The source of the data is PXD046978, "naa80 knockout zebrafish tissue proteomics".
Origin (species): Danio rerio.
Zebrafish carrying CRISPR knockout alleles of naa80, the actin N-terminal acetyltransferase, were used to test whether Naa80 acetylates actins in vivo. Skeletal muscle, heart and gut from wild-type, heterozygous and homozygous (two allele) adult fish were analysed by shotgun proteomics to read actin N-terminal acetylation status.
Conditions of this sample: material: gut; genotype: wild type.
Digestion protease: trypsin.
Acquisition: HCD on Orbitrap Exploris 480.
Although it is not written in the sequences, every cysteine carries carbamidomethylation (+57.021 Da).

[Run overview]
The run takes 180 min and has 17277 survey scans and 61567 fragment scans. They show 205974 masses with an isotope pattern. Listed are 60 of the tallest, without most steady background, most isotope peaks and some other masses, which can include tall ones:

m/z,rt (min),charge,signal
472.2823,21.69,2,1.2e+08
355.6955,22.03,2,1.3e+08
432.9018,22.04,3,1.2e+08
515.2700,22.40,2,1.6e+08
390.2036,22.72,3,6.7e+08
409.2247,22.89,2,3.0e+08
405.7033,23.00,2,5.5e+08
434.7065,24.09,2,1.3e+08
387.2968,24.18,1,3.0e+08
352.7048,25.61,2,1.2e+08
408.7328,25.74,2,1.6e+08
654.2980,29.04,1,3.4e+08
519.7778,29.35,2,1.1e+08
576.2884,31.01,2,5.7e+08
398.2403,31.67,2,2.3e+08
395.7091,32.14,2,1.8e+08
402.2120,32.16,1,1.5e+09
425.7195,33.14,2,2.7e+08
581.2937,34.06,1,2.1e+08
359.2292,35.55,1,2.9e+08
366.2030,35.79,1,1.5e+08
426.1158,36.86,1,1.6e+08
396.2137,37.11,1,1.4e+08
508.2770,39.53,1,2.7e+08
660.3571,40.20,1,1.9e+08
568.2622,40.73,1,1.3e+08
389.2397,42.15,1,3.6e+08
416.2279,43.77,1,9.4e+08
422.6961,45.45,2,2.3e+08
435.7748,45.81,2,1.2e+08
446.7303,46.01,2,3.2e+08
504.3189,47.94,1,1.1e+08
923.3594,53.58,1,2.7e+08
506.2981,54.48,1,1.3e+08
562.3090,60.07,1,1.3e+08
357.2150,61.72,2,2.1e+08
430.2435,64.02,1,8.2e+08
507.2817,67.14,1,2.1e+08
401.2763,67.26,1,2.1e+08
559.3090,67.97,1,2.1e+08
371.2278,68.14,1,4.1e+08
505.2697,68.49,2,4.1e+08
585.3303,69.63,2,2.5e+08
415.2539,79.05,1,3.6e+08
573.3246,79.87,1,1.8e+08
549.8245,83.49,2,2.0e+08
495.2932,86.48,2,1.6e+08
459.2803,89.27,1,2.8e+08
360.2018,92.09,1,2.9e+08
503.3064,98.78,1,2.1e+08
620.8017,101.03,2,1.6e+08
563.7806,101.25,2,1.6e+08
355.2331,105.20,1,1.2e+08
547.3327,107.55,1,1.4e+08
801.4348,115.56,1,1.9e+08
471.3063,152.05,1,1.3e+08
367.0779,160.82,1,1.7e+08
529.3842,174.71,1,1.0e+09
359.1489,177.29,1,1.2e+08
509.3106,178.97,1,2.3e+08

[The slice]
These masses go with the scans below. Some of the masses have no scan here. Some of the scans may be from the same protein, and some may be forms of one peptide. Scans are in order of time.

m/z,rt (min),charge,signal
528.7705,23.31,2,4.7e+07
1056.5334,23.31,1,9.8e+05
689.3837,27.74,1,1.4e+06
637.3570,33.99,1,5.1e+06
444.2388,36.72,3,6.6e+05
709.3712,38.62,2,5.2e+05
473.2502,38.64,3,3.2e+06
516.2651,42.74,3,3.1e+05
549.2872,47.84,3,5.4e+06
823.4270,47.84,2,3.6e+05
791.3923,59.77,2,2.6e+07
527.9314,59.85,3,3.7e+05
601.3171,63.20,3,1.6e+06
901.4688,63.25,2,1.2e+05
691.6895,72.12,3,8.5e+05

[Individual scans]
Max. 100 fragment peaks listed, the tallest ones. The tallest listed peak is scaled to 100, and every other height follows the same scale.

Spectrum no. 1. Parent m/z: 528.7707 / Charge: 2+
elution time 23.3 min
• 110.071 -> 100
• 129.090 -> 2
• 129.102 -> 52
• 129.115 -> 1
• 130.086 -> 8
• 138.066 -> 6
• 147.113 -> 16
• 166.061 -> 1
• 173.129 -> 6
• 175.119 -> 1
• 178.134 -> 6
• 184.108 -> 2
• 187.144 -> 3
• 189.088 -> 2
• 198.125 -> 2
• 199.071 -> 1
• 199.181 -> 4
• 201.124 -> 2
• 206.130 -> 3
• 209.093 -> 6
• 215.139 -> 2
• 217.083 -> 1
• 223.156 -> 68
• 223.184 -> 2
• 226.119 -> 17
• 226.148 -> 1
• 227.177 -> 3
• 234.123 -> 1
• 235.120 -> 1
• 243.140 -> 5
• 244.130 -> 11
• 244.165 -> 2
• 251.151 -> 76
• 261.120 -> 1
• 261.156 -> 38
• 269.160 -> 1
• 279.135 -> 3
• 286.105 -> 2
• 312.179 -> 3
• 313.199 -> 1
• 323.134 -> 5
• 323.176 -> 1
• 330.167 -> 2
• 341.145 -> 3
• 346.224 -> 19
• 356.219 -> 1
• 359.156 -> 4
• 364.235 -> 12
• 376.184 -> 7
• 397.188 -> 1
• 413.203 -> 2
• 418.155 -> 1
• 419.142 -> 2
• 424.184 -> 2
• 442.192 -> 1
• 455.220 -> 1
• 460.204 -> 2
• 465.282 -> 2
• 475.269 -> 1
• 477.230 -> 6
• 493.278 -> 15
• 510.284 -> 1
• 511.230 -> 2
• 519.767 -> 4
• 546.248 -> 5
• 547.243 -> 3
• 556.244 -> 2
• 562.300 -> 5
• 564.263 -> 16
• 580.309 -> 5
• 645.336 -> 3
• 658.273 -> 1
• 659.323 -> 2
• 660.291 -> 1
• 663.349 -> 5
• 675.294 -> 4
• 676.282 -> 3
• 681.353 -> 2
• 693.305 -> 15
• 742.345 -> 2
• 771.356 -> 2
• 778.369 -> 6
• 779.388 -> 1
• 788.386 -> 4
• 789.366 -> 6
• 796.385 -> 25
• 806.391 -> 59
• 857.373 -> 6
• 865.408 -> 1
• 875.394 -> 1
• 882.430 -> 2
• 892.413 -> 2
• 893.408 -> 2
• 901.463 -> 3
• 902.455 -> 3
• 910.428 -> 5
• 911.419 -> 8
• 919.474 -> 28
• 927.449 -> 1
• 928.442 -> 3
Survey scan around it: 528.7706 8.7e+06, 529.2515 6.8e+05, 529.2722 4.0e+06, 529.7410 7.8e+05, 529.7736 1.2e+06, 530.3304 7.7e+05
Rank 1: HLLESTDNK
Estimated confidence: 99%
Not ruled out: n/a
Protein: Alcohol dehydrogenase 8b isoform X1 (adh8b, A0AC58H0Q9)
Assignments: 110.071 imm H; 129.102 y1-H2O; 130.086 y1-NH3; 147.113 y1; 189.088 int. ST; 199.071 int. ES-H2O; 199.181 int. LL-CO; 217.083 int. ES; 223.156 a2; 227.177 int. LL; 244.130 y2-NH3; 251.151 b2; 261.156 y2; 330.167 int. LES; 346.224 b3-H2O; 356.219 int. LLE; 359.156 y3-NH3; 364.235 b3; 376.184 y3; 418.155 int. STDN; 460.204 y4-NH3; 465.282 a4; 475.269 b4-H2O; 477.230 y4; 493.278 b4; 519.767 p-H2O++; 546.248 y5-H2O; 562.300 b5-H2O; 564.263 y5; 580.309 b5; 663.349 b6-H2O; 675.294 y6-H2O; 676.282 y6-NH3; 681.353 b6; 693.305 y6; 778.369 b7-H2O; 788.386 y7-H2O; 789.366 y7-NH3; 796.385 b7; 806.391 y7; 882.430 a8; 892.413 b8-H2O; 893.408 b8-NH3; 901.463 y8-H2O; 902.455 y8-NH3; 910.428 b8; 919.474 y8

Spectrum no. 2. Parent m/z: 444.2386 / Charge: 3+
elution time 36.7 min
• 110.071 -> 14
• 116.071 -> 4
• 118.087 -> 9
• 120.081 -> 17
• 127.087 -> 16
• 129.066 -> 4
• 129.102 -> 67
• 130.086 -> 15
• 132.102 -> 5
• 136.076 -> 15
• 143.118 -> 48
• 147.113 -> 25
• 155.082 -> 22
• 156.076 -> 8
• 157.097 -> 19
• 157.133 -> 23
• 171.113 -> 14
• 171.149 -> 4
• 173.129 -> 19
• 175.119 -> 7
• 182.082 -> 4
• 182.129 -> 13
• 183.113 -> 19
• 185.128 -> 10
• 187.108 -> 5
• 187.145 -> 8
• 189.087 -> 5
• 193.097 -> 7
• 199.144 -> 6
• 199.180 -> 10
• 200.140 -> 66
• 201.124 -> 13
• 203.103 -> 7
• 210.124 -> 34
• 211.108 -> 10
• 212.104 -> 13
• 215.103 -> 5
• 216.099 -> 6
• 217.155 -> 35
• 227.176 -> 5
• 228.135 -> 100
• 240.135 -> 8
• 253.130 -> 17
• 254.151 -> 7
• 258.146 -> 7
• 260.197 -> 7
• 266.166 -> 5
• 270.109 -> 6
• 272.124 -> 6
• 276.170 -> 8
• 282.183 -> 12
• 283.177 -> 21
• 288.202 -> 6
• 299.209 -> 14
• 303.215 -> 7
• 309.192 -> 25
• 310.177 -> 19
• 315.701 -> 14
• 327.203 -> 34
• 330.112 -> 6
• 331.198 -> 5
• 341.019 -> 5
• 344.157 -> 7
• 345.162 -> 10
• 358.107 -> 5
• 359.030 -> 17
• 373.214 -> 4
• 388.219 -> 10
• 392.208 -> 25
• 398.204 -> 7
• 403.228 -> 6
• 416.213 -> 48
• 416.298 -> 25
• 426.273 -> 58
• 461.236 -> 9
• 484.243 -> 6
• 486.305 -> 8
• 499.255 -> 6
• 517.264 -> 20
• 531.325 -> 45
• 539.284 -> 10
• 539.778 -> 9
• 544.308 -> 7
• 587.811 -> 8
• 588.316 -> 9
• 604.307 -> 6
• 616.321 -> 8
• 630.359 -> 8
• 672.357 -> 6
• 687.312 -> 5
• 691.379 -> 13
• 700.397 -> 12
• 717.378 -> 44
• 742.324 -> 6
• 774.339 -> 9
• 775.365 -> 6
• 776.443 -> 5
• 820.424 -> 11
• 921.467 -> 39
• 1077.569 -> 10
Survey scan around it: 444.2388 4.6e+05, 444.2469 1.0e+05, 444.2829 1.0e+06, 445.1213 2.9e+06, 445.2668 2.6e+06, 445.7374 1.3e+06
Rank 1: VGPGVTEFKPGDK
Estimated confidence: 99%
Not ruled out: n/a
Protein: Alcohol dehydrogenase 8b isoform X1 (adh8b, A0AC58H0Q9)
Assignments: 120.081 imm F; 129.102 a2; 130.086 y1-NH3; 147.113 y1; 157.097 b2; 212.104 int. GPG; 240.135 int. GVT-H2O; 254.151 b3; 258.146 int. GVT; 270.109 int. PGD; 283.177 int. KPG; 392.208 y11+++; 398.204 y4-H2O; 416.213 y4; 461.236 y8++; 484.243 int. PGVTE; 539.284 y10++; 544.308 y5; 587.811 y11++; 588.316 y11++ iso1; 616.321 y12++; 691.379 y6; 820.424 y7; 921.467 y8; 1077.569 y10

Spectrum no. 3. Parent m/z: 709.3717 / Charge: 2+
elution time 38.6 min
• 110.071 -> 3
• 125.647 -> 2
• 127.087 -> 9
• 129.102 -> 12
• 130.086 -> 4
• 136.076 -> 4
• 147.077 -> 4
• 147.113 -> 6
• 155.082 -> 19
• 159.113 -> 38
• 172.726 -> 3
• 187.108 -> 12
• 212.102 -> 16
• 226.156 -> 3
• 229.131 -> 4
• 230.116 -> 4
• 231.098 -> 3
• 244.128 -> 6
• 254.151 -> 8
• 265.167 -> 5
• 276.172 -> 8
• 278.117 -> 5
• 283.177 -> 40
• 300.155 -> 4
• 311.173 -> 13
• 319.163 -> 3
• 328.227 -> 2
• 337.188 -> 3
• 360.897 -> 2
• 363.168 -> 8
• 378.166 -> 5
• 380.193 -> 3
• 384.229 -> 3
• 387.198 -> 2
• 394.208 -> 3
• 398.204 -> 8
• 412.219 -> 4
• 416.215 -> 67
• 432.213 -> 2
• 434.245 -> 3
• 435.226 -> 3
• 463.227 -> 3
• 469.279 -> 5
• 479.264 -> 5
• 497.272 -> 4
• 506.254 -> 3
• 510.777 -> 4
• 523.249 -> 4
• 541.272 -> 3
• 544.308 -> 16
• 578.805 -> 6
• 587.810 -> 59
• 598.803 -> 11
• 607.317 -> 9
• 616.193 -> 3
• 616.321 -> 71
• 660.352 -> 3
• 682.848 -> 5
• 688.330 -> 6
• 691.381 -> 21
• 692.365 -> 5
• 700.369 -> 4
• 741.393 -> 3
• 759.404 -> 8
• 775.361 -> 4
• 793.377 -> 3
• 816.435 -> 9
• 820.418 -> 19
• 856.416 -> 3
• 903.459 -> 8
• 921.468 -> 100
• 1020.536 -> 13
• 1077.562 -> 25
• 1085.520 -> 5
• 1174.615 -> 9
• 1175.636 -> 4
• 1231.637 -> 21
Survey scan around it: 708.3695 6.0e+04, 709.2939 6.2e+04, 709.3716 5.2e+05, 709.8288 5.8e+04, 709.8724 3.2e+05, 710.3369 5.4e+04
Relative to scan 2, the neutral mass is about 87.03 Da heavier. Recurring here: that scan's y4, y5, y6, y7, y8, y10, y11++ and y12++. Shifted by that mass: that scan's b2 to 244.128 (b3 here).
Rank 1: SVGPGVTEFKPGDK
Estimated confidence: 99%
Not ruled out: n/a
Protein: Alcohol dehydrogenase 8b isoform X1 (adh8b, A0AC58H0Q9)
Assignments: 127.087 int. GP-CO; 129.102 y1-H2O; 130.086 y1-NH3; 147.113 y1; 155.082 int. GP; 159.113 a2; 187.108 b2; 212.102 int. GPG; 226.156 int. KP; 231.098 int. TE; 244.128 b3; 254.151 int. VGP; 276.172 int. FK; 283.177 int. KPG; 311.173 int. VGPG; 319.163 y3; 378.166 int. TEF; 380.193 b5-H2O; 398.204 b5; 416.215 y4; 469.279 a6; 479.264 b6-H2O; 497.272 b6; 510.777 y9++; 544.308 y5; 578.805 b12++; 587.810 y11++; 607.317 y12-H2O++; 616.321 y12++; 691.381 y6; 700.369 p-H2O++; 820.418 y7; 856.416 b9-H2O; 903.459 y8-H2O; 921.468 y8; 1020.536 y9; 1077.562 y10; 1174.615 y11; 1231.637 y12

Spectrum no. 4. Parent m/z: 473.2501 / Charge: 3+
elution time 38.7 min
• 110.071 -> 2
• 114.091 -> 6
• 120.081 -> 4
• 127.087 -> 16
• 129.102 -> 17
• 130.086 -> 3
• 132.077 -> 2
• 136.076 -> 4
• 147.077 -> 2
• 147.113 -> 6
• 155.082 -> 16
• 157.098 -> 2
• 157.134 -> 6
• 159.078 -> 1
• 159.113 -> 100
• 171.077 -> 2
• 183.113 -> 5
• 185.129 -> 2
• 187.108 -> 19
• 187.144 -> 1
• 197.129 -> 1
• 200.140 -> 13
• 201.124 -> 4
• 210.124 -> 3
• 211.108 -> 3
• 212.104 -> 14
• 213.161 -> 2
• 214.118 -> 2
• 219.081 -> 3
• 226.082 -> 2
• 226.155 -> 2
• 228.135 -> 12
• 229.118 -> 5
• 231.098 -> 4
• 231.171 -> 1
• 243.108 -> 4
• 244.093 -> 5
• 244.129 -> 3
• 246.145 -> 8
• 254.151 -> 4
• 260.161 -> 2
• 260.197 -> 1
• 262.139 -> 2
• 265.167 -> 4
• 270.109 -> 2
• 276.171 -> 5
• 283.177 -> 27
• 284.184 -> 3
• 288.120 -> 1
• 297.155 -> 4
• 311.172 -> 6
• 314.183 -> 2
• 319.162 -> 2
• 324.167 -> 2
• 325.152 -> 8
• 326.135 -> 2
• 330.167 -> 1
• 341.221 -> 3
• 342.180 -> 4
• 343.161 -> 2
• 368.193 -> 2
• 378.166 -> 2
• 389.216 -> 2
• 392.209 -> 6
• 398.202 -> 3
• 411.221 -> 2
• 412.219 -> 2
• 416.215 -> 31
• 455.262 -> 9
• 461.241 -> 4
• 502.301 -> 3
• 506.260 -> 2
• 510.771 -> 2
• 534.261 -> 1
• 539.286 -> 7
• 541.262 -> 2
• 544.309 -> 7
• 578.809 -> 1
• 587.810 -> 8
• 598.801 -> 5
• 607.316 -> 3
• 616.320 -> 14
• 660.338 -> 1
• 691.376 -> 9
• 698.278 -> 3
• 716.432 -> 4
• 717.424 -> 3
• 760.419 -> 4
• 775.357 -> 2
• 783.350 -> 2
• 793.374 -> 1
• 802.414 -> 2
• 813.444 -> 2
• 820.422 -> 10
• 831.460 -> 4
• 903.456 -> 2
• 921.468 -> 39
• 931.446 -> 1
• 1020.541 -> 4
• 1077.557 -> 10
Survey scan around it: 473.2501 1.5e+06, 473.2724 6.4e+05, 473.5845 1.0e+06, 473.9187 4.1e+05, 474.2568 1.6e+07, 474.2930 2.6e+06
The same neutral mass as scan 3, at another charge and at about the same time. Recurring here: that scan's y6, y7, y8, y9, y9++, y10, y11++ and y12++.
Rank 1: SVGPGVTEFKPGDK
Estimated confidence: 99%
Not ruled out: n/a
Protein: Alcohol dehydrogenase 8b isoform X1 (adh8b, A0AC58H0Q9)
Assignments: 120.081 imm F; 127.087 int. GP-CO; 129.102 y1-H2O; 130.086 y1-NH3; 147.113 y1; 155.082 int. GP; 157.098 int. VG; 159.113 a2; 183.113 int. VT-H2O; 187.108 b2; 201.124 int. VT; 212.104 int. GPG; 226.155 int. KP; 231.098 int. TE; 244.129 b3; 254.151 int. VGP; 262.139 y2; 270.109 int. PGD; 276.171 int. FK; 283.177 int. KPG; 311.172 int. VGPG; 319.162 y3; 330.167 int. VTE; 378.166 int. TEF; 392.209 y11+++; 398.202 b5; 416.215 y4; 461.241 y8++; 506.260 int. TEFK; 510.771 y9++; 539.286 y10++; 544.309 y5; 578.809 b12++; 587.810 y11++; 607.316 y12-H2O++; 616.320 y12++; 691.376 y6; 802.414 y7-H2O; 820.422 y7; 903.456 y8-H2O; 921.468 y8; 1020.541 y9; 1077.557 y10

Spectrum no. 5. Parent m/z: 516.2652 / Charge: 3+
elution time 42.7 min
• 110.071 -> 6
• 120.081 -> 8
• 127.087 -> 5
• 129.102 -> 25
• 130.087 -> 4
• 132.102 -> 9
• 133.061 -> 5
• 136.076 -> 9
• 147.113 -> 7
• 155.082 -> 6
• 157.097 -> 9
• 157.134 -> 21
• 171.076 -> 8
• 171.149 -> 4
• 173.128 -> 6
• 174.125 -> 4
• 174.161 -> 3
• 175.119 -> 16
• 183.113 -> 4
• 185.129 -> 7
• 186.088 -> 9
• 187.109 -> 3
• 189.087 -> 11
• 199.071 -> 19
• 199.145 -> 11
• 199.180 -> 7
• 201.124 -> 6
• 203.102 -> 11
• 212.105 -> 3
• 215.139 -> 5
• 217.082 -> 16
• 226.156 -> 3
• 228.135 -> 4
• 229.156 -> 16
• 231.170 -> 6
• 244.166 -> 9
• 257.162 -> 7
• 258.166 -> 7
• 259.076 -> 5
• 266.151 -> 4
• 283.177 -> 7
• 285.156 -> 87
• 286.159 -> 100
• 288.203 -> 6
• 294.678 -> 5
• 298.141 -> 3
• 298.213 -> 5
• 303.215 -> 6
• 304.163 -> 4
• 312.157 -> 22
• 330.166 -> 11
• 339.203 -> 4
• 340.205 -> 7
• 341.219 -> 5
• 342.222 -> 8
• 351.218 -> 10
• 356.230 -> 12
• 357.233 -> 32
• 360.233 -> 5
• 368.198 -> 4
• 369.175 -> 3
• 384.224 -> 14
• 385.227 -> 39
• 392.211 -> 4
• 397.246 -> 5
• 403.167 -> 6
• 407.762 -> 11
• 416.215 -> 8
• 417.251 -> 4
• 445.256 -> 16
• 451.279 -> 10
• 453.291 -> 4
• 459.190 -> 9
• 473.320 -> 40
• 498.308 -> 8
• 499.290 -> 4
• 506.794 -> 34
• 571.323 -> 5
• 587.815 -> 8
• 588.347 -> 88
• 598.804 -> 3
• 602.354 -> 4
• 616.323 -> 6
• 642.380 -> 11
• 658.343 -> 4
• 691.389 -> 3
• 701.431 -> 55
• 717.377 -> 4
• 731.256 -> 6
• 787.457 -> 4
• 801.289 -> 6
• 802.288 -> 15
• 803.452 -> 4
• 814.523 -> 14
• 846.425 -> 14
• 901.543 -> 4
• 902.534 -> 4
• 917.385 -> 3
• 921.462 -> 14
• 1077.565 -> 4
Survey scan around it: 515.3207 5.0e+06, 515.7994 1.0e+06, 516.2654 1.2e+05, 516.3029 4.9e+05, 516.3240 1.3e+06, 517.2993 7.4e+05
Against scan 3, the neutral mass is about 129.04 Da heavier. Shared peaks include scan 3's y1, y4, y6, y8, y10, y11++ and y12++.
Rank 1: ESVGPGVTEFKPGDK
Estimated confidence: 90%
Not ruled out: n/a
Protein: Alcohol dehydrogenase 8b isoform X1 (adh8b, A0AC58H0Q9)
Assignments: 120.081 imm F; 129.102 y1-H2O; 130.087 y1-NH3; 147.113 y1; 189.087 a2; 199.071 b2-H2O; 217.082 b2; 298.141 b3-H2O; 416.215 y4; 587.815 y11++; 616.323 y12++; 691.389 y6; 921.462 y8; 1077.565 y10

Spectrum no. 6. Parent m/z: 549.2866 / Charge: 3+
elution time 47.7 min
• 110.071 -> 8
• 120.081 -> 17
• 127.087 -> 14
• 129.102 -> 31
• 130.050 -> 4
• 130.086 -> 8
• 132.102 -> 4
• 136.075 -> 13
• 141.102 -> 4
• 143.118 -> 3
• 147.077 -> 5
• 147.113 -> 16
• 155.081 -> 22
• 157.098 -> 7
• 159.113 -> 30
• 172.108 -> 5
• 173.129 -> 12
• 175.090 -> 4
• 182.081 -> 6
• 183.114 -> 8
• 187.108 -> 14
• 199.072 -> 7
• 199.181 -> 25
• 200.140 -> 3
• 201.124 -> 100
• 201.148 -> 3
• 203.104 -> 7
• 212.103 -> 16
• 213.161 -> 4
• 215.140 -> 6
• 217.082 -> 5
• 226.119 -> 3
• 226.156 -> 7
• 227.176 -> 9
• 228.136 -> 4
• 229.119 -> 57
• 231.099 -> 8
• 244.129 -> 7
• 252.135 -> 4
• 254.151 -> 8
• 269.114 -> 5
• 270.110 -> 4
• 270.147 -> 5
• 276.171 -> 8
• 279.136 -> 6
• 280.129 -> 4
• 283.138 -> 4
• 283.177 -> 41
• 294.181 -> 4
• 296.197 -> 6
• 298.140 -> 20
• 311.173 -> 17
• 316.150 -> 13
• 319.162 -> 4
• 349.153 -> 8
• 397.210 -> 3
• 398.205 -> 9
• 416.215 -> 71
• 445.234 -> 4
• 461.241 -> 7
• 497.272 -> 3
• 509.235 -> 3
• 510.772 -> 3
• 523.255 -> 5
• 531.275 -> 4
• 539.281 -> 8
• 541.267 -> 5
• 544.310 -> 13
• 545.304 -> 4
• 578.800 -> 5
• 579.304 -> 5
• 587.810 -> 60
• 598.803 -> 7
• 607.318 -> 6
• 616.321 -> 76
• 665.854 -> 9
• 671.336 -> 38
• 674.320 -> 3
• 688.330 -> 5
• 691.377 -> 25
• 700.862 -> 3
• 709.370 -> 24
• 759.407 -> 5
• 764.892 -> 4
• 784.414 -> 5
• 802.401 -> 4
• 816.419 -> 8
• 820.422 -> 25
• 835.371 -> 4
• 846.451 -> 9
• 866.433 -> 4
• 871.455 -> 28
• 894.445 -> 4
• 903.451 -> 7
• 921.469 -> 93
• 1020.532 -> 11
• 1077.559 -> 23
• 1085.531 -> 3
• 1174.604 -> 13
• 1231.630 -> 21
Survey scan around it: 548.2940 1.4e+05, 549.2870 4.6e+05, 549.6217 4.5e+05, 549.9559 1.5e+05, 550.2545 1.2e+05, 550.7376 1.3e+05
Compared with scan 5, the neutral mass is about 99.06 Da heavier. The peaks in common include scan 5's y1, y4, y6, y8, y10, y11++ and y12++. Shifted by that mass: scan 5's b2 to 316.150 (b3 here).
Rank 1: VESVGPGVTEFKPGDK
Estimated confidence: 99%
Not ruled out: n/a
Protein: Alcohol dehydrogenase 8b isoform X1 (adh8b, A0AC58H0Q9)
Assignments: 120.081 imm F; 127.087 int. GP-CO; 129.102 y1-H2O; 130.086 y1-NH3; 147.113 y1; 155.081 int. GP; 157.098 int. VG; 159.113 int. SV-CO; 187.108 int. SV; 199.072 int. ES-H2O; 201.124 a2; 203.104 int. TE-CO; 212.103 int. GPG; 217.082 int. ES; 226.156 int. KP; 229.119 b2; 231.099 int. TE; 244.129 y2-H2O; 254.151 int. VGP; 270.110 int. PGD; 276.171 int. FK; 283.177 int. KPG; 298.140 b3-H2O; 311.173 int. VGPG; 316.150 b3; 319.162 y3; 397.210 b4-H2O; 398.205 y4-H2O; 416.215 y4; 461.241 y8++; 510.772 y9++; 539.281 y10++; 544.310 y5; 578.800 y11-H2O++; 579.304 y11-H2O++ iso1; 587.810 y11++; 616.321 y12++; 665.854 y13++; 691.377 y6; 700.862 y14-NH3++; 709.370 y14++; 764.892 y15-H2O++; 820.422 y7; 903.451 y8-H2O; 921.469 y8; 1020.532 y9; 1077.559 y10; 1174.604 y11; 1231.630 y12

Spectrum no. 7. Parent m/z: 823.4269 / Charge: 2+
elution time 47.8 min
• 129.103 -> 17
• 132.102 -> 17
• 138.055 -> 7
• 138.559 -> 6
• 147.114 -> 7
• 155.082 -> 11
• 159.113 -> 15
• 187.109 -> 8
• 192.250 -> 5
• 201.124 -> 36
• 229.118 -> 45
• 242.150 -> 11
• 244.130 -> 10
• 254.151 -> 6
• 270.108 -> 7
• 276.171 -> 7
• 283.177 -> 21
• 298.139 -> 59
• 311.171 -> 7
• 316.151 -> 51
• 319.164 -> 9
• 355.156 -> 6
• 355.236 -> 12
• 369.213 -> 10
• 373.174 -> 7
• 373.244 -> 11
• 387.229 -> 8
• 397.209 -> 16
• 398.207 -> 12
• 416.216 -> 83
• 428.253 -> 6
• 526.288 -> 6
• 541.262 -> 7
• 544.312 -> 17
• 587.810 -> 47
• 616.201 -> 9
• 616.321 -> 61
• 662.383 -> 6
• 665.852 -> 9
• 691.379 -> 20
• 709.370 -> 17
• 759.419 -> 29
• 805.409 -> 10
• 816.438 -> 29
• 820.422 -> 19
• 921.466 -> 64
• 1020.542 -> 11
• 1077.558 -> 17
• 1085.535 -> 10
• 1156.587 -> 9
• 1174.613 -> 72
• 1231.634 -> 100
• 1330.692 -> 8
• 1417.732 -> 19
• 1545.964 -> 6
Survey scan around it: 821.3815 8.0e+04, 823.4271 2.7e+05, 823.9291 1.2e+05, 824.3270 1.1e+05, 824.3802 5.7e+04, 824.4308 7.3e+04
The same neutral mass as scan 6, in a different charge state and at about the same time. Recurring here: that scan's y9, y10, y11, y11++, y12, y12++, y13++ and y14++.
Rank 1: VESVGPGVTEFKPGDK
Estimated confidence: 99%
Not ruled out: n/a
Protein: Alcohol dehydrogenase 8b isoform X1 (adh8b, A0AC58H0Q9)
Assignments: 129.103 y1-H2O; 147.114 y1; 155.082 int. GP; 159.113 int. SV-CO; 187.109 int. SV; 201.124 a2; 229.118 b2; 244.130 y2-H2O; 254.151 int. VGP; 270.108 int. PGD; 276.171 int. FK; 283.177 int. KPG; 298.139 b3-H2O; 311.171 int. VGPG; 316.151 b3; 319.164 y3; 373.174 int. ESVG; 397.209 b4-H2O; 398.207 y4-H2O; 416.216 y4; 544.312 y5; 587.810 y11++; 616.321 y12++; 665.852 y13++; 691.379 y6; 709.370 y14++; 820.422 y7; 921.466 y8; 1020.542 y9; 1077.558 y10; 1174.613 y11; 1231.634 y12; 1330.692 y13; 1417.732 y14

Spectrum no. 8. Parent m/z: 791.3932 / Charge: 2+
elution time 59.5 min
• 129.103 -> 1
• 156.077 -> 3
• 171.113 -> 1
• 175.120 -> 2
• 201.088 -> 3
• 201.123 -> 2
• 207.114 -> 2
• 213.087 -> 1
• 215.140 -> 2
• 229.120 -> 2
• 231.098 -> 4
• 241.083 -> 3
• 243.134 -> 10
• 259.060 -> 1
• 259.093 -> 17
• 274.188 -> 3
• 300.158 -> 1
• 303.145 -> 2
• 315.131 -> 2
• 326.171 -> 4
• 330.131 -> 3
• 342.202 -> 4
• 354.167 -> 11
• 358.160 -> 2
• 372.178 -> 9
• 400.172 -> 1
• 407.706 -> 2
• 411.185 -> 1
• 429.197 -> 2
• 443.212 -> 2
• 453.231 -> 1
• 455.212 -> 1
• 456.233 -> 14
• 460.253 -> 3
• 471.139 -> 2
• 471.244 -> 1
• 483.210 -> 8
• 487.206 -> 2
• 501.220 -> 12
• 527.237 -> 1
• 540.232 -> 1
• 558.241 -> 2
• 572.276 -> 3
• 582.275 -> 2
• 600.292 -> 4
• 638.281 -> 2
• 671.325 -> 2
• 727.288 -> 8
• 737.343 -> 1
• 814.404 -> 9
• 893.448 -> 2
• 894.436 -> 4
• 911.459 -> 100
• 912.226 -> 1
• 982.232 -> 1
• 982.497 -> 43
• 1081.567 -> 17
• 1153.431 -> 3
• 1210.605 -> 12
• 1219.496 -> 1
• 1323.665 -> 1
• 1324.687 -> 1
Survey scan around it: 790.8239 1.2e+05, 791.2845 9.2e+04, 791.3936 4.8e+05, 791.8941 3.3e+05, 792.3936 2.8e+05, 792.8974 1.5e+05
Rank 1: EEIEVAPPQEGEVR
Estimated confidence: 99%
Not ruled out: n/a
Protein: Alcohol dehydrogenase 8b isoform X1 (adh8b, A0AC58H0Q9)
Assignments: 171.113 int. VA; 175.120 y1; 201.123 int. EV-CO; 215.140 int. EI-CO; 229.120 int. EV; 231.098 a2; 241.083 b2-H2O; 243.134 int. EI; 259.093 b2; 274.188 y2; 300.158 int. EVA; 315.131 int. QEG; 342.202 int. IEV; 354.167 b3-H2O; 372.178 b3; 407.706 y7++; 456.233 y8++; 460.253 y4; 471.244 int. EIEV; 483.210 b4-H2O; 501.220 b4; 582.275 b5-H2O; 600.292 b5; 638.281 int. PPQEGE; 671.325 b6; 814.404 y7; 893.448 y8-H2O; 894.436 y8-NH3; 911.459 y8; 982.497 y9; 1081.567 y10; 1210.605 y11

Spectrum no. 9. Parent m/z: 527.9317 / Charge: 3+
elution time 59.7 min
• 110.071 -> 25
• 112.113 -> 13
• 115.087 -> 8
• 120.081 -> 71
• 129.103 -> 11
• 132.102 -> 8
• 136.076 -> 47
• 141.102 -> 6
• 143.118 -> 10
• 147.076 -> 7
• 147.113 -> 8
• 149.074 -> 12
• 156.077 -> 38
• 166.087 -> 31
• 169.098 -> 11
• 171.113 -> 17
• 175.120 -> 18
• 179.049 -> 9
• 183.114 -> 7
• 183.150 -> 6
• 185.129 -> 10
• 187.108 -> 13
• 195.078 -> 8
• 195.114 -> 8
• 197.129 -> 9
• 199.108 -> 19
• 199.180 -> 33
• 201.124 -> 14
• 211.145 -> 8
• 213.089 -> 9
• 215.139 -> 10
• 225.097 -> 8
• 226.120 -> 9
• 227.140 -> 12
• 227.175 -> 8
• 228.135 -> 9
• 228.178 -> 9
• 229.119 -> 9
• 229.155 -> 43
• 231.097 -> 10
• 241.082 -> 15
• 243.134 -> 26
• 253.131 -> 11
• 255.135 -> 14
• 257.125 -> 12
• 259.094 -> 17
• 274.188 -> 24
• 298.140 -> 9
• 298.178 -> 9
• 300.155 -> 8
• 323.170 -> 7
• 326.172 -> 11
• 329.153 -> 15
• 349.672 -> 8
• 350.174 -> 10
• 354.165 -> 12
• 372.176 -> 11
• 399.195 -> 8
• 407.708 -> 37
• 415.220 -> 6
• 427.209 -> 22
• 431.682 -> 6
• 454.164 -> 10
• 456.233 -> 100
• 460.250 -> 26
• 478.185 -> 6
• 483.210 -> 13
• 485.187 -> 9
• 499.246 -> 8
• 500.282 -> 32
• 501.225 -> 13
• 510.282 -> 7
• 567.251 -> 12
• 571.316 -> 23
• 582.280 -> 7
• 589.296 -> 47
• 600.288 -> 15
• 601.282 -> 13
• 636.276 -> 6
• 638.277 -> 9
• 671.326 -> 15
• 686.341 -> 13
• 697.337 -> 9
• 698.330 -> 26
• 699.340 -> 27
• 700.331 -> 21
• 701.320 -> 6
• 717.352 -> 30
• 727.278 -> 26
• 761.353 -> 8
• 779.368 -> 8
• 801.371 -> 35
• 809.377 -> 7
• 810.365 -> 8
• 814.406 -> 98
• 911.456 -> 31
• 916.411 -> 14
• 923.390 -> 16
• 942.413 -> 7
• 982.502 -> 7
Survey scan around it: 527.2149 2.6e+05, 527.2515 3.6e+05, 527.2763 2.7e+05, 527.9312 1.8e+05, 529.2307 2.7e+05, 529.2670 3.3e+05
The same neutral mass as scan 8, in a different charge state and at about the same time. Recurring here: scan 8's y1, y2, y4, y7, y7++, y8, y8++ and y9.
Rank 1: EEIEVAPPQEGEVR
Estimated confidence: 99%
Not ruled out: n/a
Protein: Alcohol dehydrogenase 8b isoform X1 (adh8b, A0AC58H0Q9)
Assignments: 175.120 y1; 231.097 a2; 241.082 b2-H2O; 259.094 b2; 274.188 y2; 300.155 int. EVA; 323.170 int. PPQ; 350.174 y6-H2O++; 354.165 b3-H2O; 372.176 b3; 399.195 y7-NH3++; 407.708 y7++; 456.233 y8++; 460.250 y4; 483.210 b4-H2O; 501.225 b4; 582.280 b5-H2O; 589.296 y5; 600.288 b5; 638.277 int. PPQEGE; 671.326 b6; 699.340 y6-H2O; 700.331 y6-NH3; 717.352 y6; 814.406 y7; 911.456 y8; 982.502 y9

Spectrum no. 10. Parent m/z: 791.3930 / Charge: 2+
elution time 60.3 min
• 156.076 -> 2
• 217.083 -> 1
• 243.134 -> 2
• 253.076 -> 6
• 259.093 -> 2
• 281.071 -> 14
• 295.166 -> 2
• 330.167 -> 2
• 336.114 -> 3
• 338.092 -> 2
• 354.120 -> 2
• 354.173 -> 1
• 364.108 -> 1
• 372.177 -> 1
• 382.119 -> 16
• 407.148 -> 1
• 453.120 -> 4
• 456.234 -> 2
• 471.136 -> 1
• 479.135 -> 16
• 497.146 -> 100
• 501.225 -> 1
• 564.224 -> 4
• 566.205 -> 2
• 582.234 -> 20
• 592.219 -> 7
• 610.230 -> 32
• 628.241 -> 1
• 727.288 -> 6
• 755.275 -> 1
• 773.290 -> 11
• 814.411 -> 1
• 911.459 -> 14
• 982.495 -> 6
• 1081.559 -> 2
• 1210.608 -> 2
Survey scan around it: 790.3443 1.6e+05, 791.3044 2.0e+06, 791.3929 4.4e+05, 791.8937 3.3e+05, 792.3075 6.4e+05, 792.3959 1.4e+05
Same precursor as scan 8. Shared peaks include that scan's b3, b4, y7, y8, y8++, y9, y10 and y11.
Rank 1: EEIEVAPPQEGEVR
Estimated confidence: 90%
Not ruled out: n/a
Protein: Alcohol dehydrogenase 8b isoform X1 (adh8b, A0AC58H0Q9)
Assignments: 259.093 b2; 372.177 b3; 456.234 y8++; 501.225 b4; 814.411 y7; 911.459 y8; 982.495 y9; 1081.559 y10; 1210.608 y11

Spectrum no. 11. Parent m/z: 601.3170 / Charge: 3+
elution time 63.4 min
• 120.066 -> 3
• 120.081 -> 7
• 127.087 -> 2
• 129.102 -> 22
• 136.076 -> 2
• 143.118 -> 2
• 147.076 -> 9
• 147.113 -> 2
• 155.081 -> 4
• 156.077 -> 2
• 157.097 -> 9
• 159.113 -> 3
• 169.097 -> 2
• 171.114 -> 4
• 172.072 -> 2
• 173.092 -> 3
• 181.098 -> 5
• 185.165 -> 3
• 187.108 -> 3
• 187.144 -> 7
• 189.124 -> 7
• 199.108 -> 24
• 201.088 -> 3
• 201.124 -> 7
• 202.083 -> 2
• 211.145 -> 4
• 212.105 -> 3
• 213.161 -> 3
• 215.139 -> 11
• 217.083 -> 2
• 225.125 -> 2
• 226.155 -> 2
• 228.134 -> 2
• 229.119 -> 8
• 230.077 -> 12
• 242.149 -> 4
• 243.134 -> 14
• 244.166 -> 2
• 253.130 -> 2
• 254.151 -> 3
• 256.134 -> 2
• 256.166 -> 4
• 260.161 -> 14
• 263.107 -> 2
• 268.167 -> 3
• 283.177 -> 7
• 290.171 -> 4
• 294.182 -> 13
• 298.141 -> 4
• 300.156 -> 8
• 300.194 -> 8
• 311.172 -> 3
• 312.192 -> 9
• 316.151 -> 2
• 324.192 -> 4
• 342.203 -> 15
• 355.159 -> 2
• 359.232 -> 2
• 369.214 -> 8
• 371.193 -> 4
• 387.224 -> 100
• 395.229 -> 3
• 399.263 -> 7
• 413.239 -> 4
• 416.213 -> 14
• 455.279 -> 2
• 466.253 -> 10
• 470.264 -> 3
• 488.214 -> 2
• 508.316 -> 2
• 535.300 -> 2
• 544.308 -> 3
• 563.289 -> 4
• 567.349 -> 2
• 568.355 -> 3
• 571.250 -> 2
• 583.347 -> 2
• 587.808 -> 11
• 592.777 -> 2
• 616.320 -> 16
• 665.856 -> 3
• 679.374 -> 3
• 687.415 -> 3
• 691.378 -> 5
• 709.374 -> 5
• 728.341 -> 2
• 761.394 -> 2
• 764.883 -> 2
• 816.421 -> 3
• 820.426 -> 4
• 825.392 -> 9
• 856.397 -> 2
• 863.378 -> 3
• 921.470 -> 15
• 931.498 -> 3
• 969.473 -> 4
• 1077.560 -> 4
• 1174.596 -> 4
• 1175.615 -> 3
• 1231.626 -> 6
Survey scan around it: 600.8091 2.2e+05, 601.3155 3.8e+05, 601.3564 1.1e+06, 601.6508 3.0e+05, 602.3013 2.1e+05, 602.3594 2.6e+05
Relative to scan 7, this peptide measures about 156.09 Da heavier. Shared peaks include that scan's y7, y8, y10, y11++, y12, y12++, y13++ and y14++.
Rank 1: GVVESVGPGVTEFKPGDK
Estimated confidence: 99%
Not ruled out: n/a
Protein: Alcohol dehydrogenase 8b isoform X1 (adh8b, A0AC58H0Q9)
Assignments: 120.081 imm F; 129.102 a2; 147.113 y1; 157.097 b2; 212.105 int. GPG; 254.151 int. VGP; 256.166 b3; 283.177 int. KPG; 298.141 int. VES-H2O; 311.172 int. VGPG; 316.151 int. VES; 416.213 y4; 544.308 y5; 587.808 y11++; 616.320 y12++; 665.856 y13++; 691.378 y6; 709.374 y14++; 764.883 y15-H2O++; 820.426 y7; 921.470 y8; 1077.560 y10; 1231.626 y12

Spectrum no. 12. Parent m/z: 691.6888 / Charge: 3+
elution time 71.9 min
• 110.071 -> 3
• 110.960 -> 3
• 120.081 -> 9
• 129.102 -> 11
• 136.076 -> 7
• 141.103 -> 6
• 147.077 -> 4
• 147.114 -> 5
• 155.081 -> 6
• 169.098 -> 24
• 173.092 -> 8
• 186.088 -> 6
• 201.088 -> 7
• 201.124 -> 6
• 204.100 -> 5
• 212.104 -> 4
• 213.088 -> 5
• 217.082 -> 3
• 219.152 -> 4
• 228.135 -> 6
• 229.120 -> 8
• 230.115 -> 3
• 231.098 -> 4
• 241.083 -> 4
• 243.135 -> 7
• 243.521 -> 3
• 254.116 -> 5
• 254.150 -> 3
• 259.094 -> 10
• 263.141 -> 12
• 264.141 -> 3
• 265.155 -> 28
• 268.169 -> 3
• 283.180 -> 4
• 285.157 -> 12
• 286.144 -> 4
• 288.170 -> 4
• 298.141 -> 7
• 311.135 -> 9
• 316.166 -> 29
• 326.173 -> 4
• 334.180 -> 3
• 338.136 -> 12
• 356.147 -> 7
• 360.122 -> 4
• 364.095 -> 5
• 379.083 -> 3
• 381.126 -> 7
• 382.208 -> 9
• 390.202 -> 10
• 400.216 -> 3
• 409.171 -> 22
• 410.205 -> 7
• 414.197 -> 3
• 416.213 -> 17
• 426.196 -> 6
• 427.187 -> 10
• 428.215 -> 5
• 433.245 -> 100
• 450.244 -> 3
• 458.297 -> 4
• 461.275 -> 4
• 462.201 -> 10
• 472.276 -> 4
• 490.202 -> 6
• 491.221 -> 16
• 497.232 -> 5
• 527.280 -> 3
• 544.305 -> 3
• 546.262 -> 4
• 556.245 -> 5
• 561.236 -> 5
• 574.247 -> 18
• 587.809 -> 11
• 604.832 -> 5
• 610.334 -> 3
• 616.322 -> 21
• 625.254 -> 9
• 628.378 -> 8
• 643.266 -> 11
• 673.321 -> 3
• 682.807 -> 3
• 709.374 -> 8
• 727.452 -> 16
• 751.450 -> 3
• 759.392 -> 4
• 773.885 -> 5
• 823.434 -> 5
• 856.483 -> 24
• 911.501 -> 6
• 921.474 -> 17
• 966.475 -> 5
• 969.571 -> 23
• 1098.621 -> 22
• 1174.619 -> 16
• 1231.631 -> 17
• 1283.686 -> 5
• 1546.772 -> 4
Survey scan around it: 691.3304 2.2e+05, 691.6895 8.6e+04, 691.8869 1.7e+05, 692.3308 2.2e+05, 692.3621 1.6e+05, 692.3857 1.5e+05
Against scan 11, the neutral mass is about 271.12 Da heavier. The peaks in common include that scan's y1, y4, y5, y8, y11++, y12, y12++ and y14++. Shifted by that mass: scan 11's b2 to 428.215 (b5 here), b3 to 527.280 (b6 here).
Rank 1: EAAGVVESVGPGVTEFKPGDK
Estimated confidence: 99%
Not ruled out: n/a
Protein: Alcohol dehydrogenase 8b isoform X1 (adh8b, A0AC58H0Q9)
Assignments: 120.081 imm F; 129.102 y1-H2O; 147.114 y1; 173.092 a2; 201.088 b2; 212.104 int. GPG; 228.135 int. AGV; 254.116 b3-H2O; 254.150 int. VGP; 264.141 y5-NH3++; 311.135 b4-H2O; 410.205 b5-H2O; 416.213 y4; 428.215 b5; 527.280 b6; 544.305 y5; 587.809 y11++; 616.322 y12++; 709.374 y14++; 773.885 y15++; 823.434 y16++; 921.474 y8; 1174.619 y11; 1231.631 y12; 1546.772 y15

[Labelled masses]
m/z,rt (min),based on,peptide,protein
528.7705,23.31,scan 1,HLLESTDNK,adh8b
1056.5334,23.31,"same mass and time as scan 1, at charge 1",HLLESTDNK,adh8b
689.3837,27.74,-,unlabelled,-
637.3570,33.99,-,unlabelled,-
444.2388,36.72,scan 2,VGPGVTEFKPGDK,adh8b
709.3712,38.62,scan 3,SVGPGVTEFKPGDK,adh8b
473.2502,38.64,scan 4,SVGPGVTEFKPGDK,adh8b
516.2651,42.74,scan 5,ESVGPGVTEFKPGDK,adh8b
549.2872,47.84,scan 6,VESVGPGVTEFKPGDK,adh8b
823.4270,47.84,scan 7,VESVGPGVTEFKPGDK,adh8b
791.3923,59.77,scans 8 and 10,EEIEVAPPQEGEVR,adh8b
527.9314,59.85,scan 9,EEIEVAPPQEGEVR,adh8b
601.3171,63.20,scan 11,GVVESVGPGVTEFKPGDK,adh8b
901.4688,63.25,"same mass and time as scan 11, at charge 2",GVVESVGPGVTEFKPGDK,adh8b
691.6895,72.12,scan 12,EAAGVVESVGPGVTEFKPGDK,adh8b

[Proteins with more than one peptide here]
- Scans 1, 2, 3, 4, 5, 6, 7, 8, 9, 10, 11 and 12: 8 peptides of Alcohol dehydrogenase 8b isoform X1 (adh8b, A0AC58H0Q9). These scans cover residues 25-38, 53-61 and 70-90 of its 376 residues.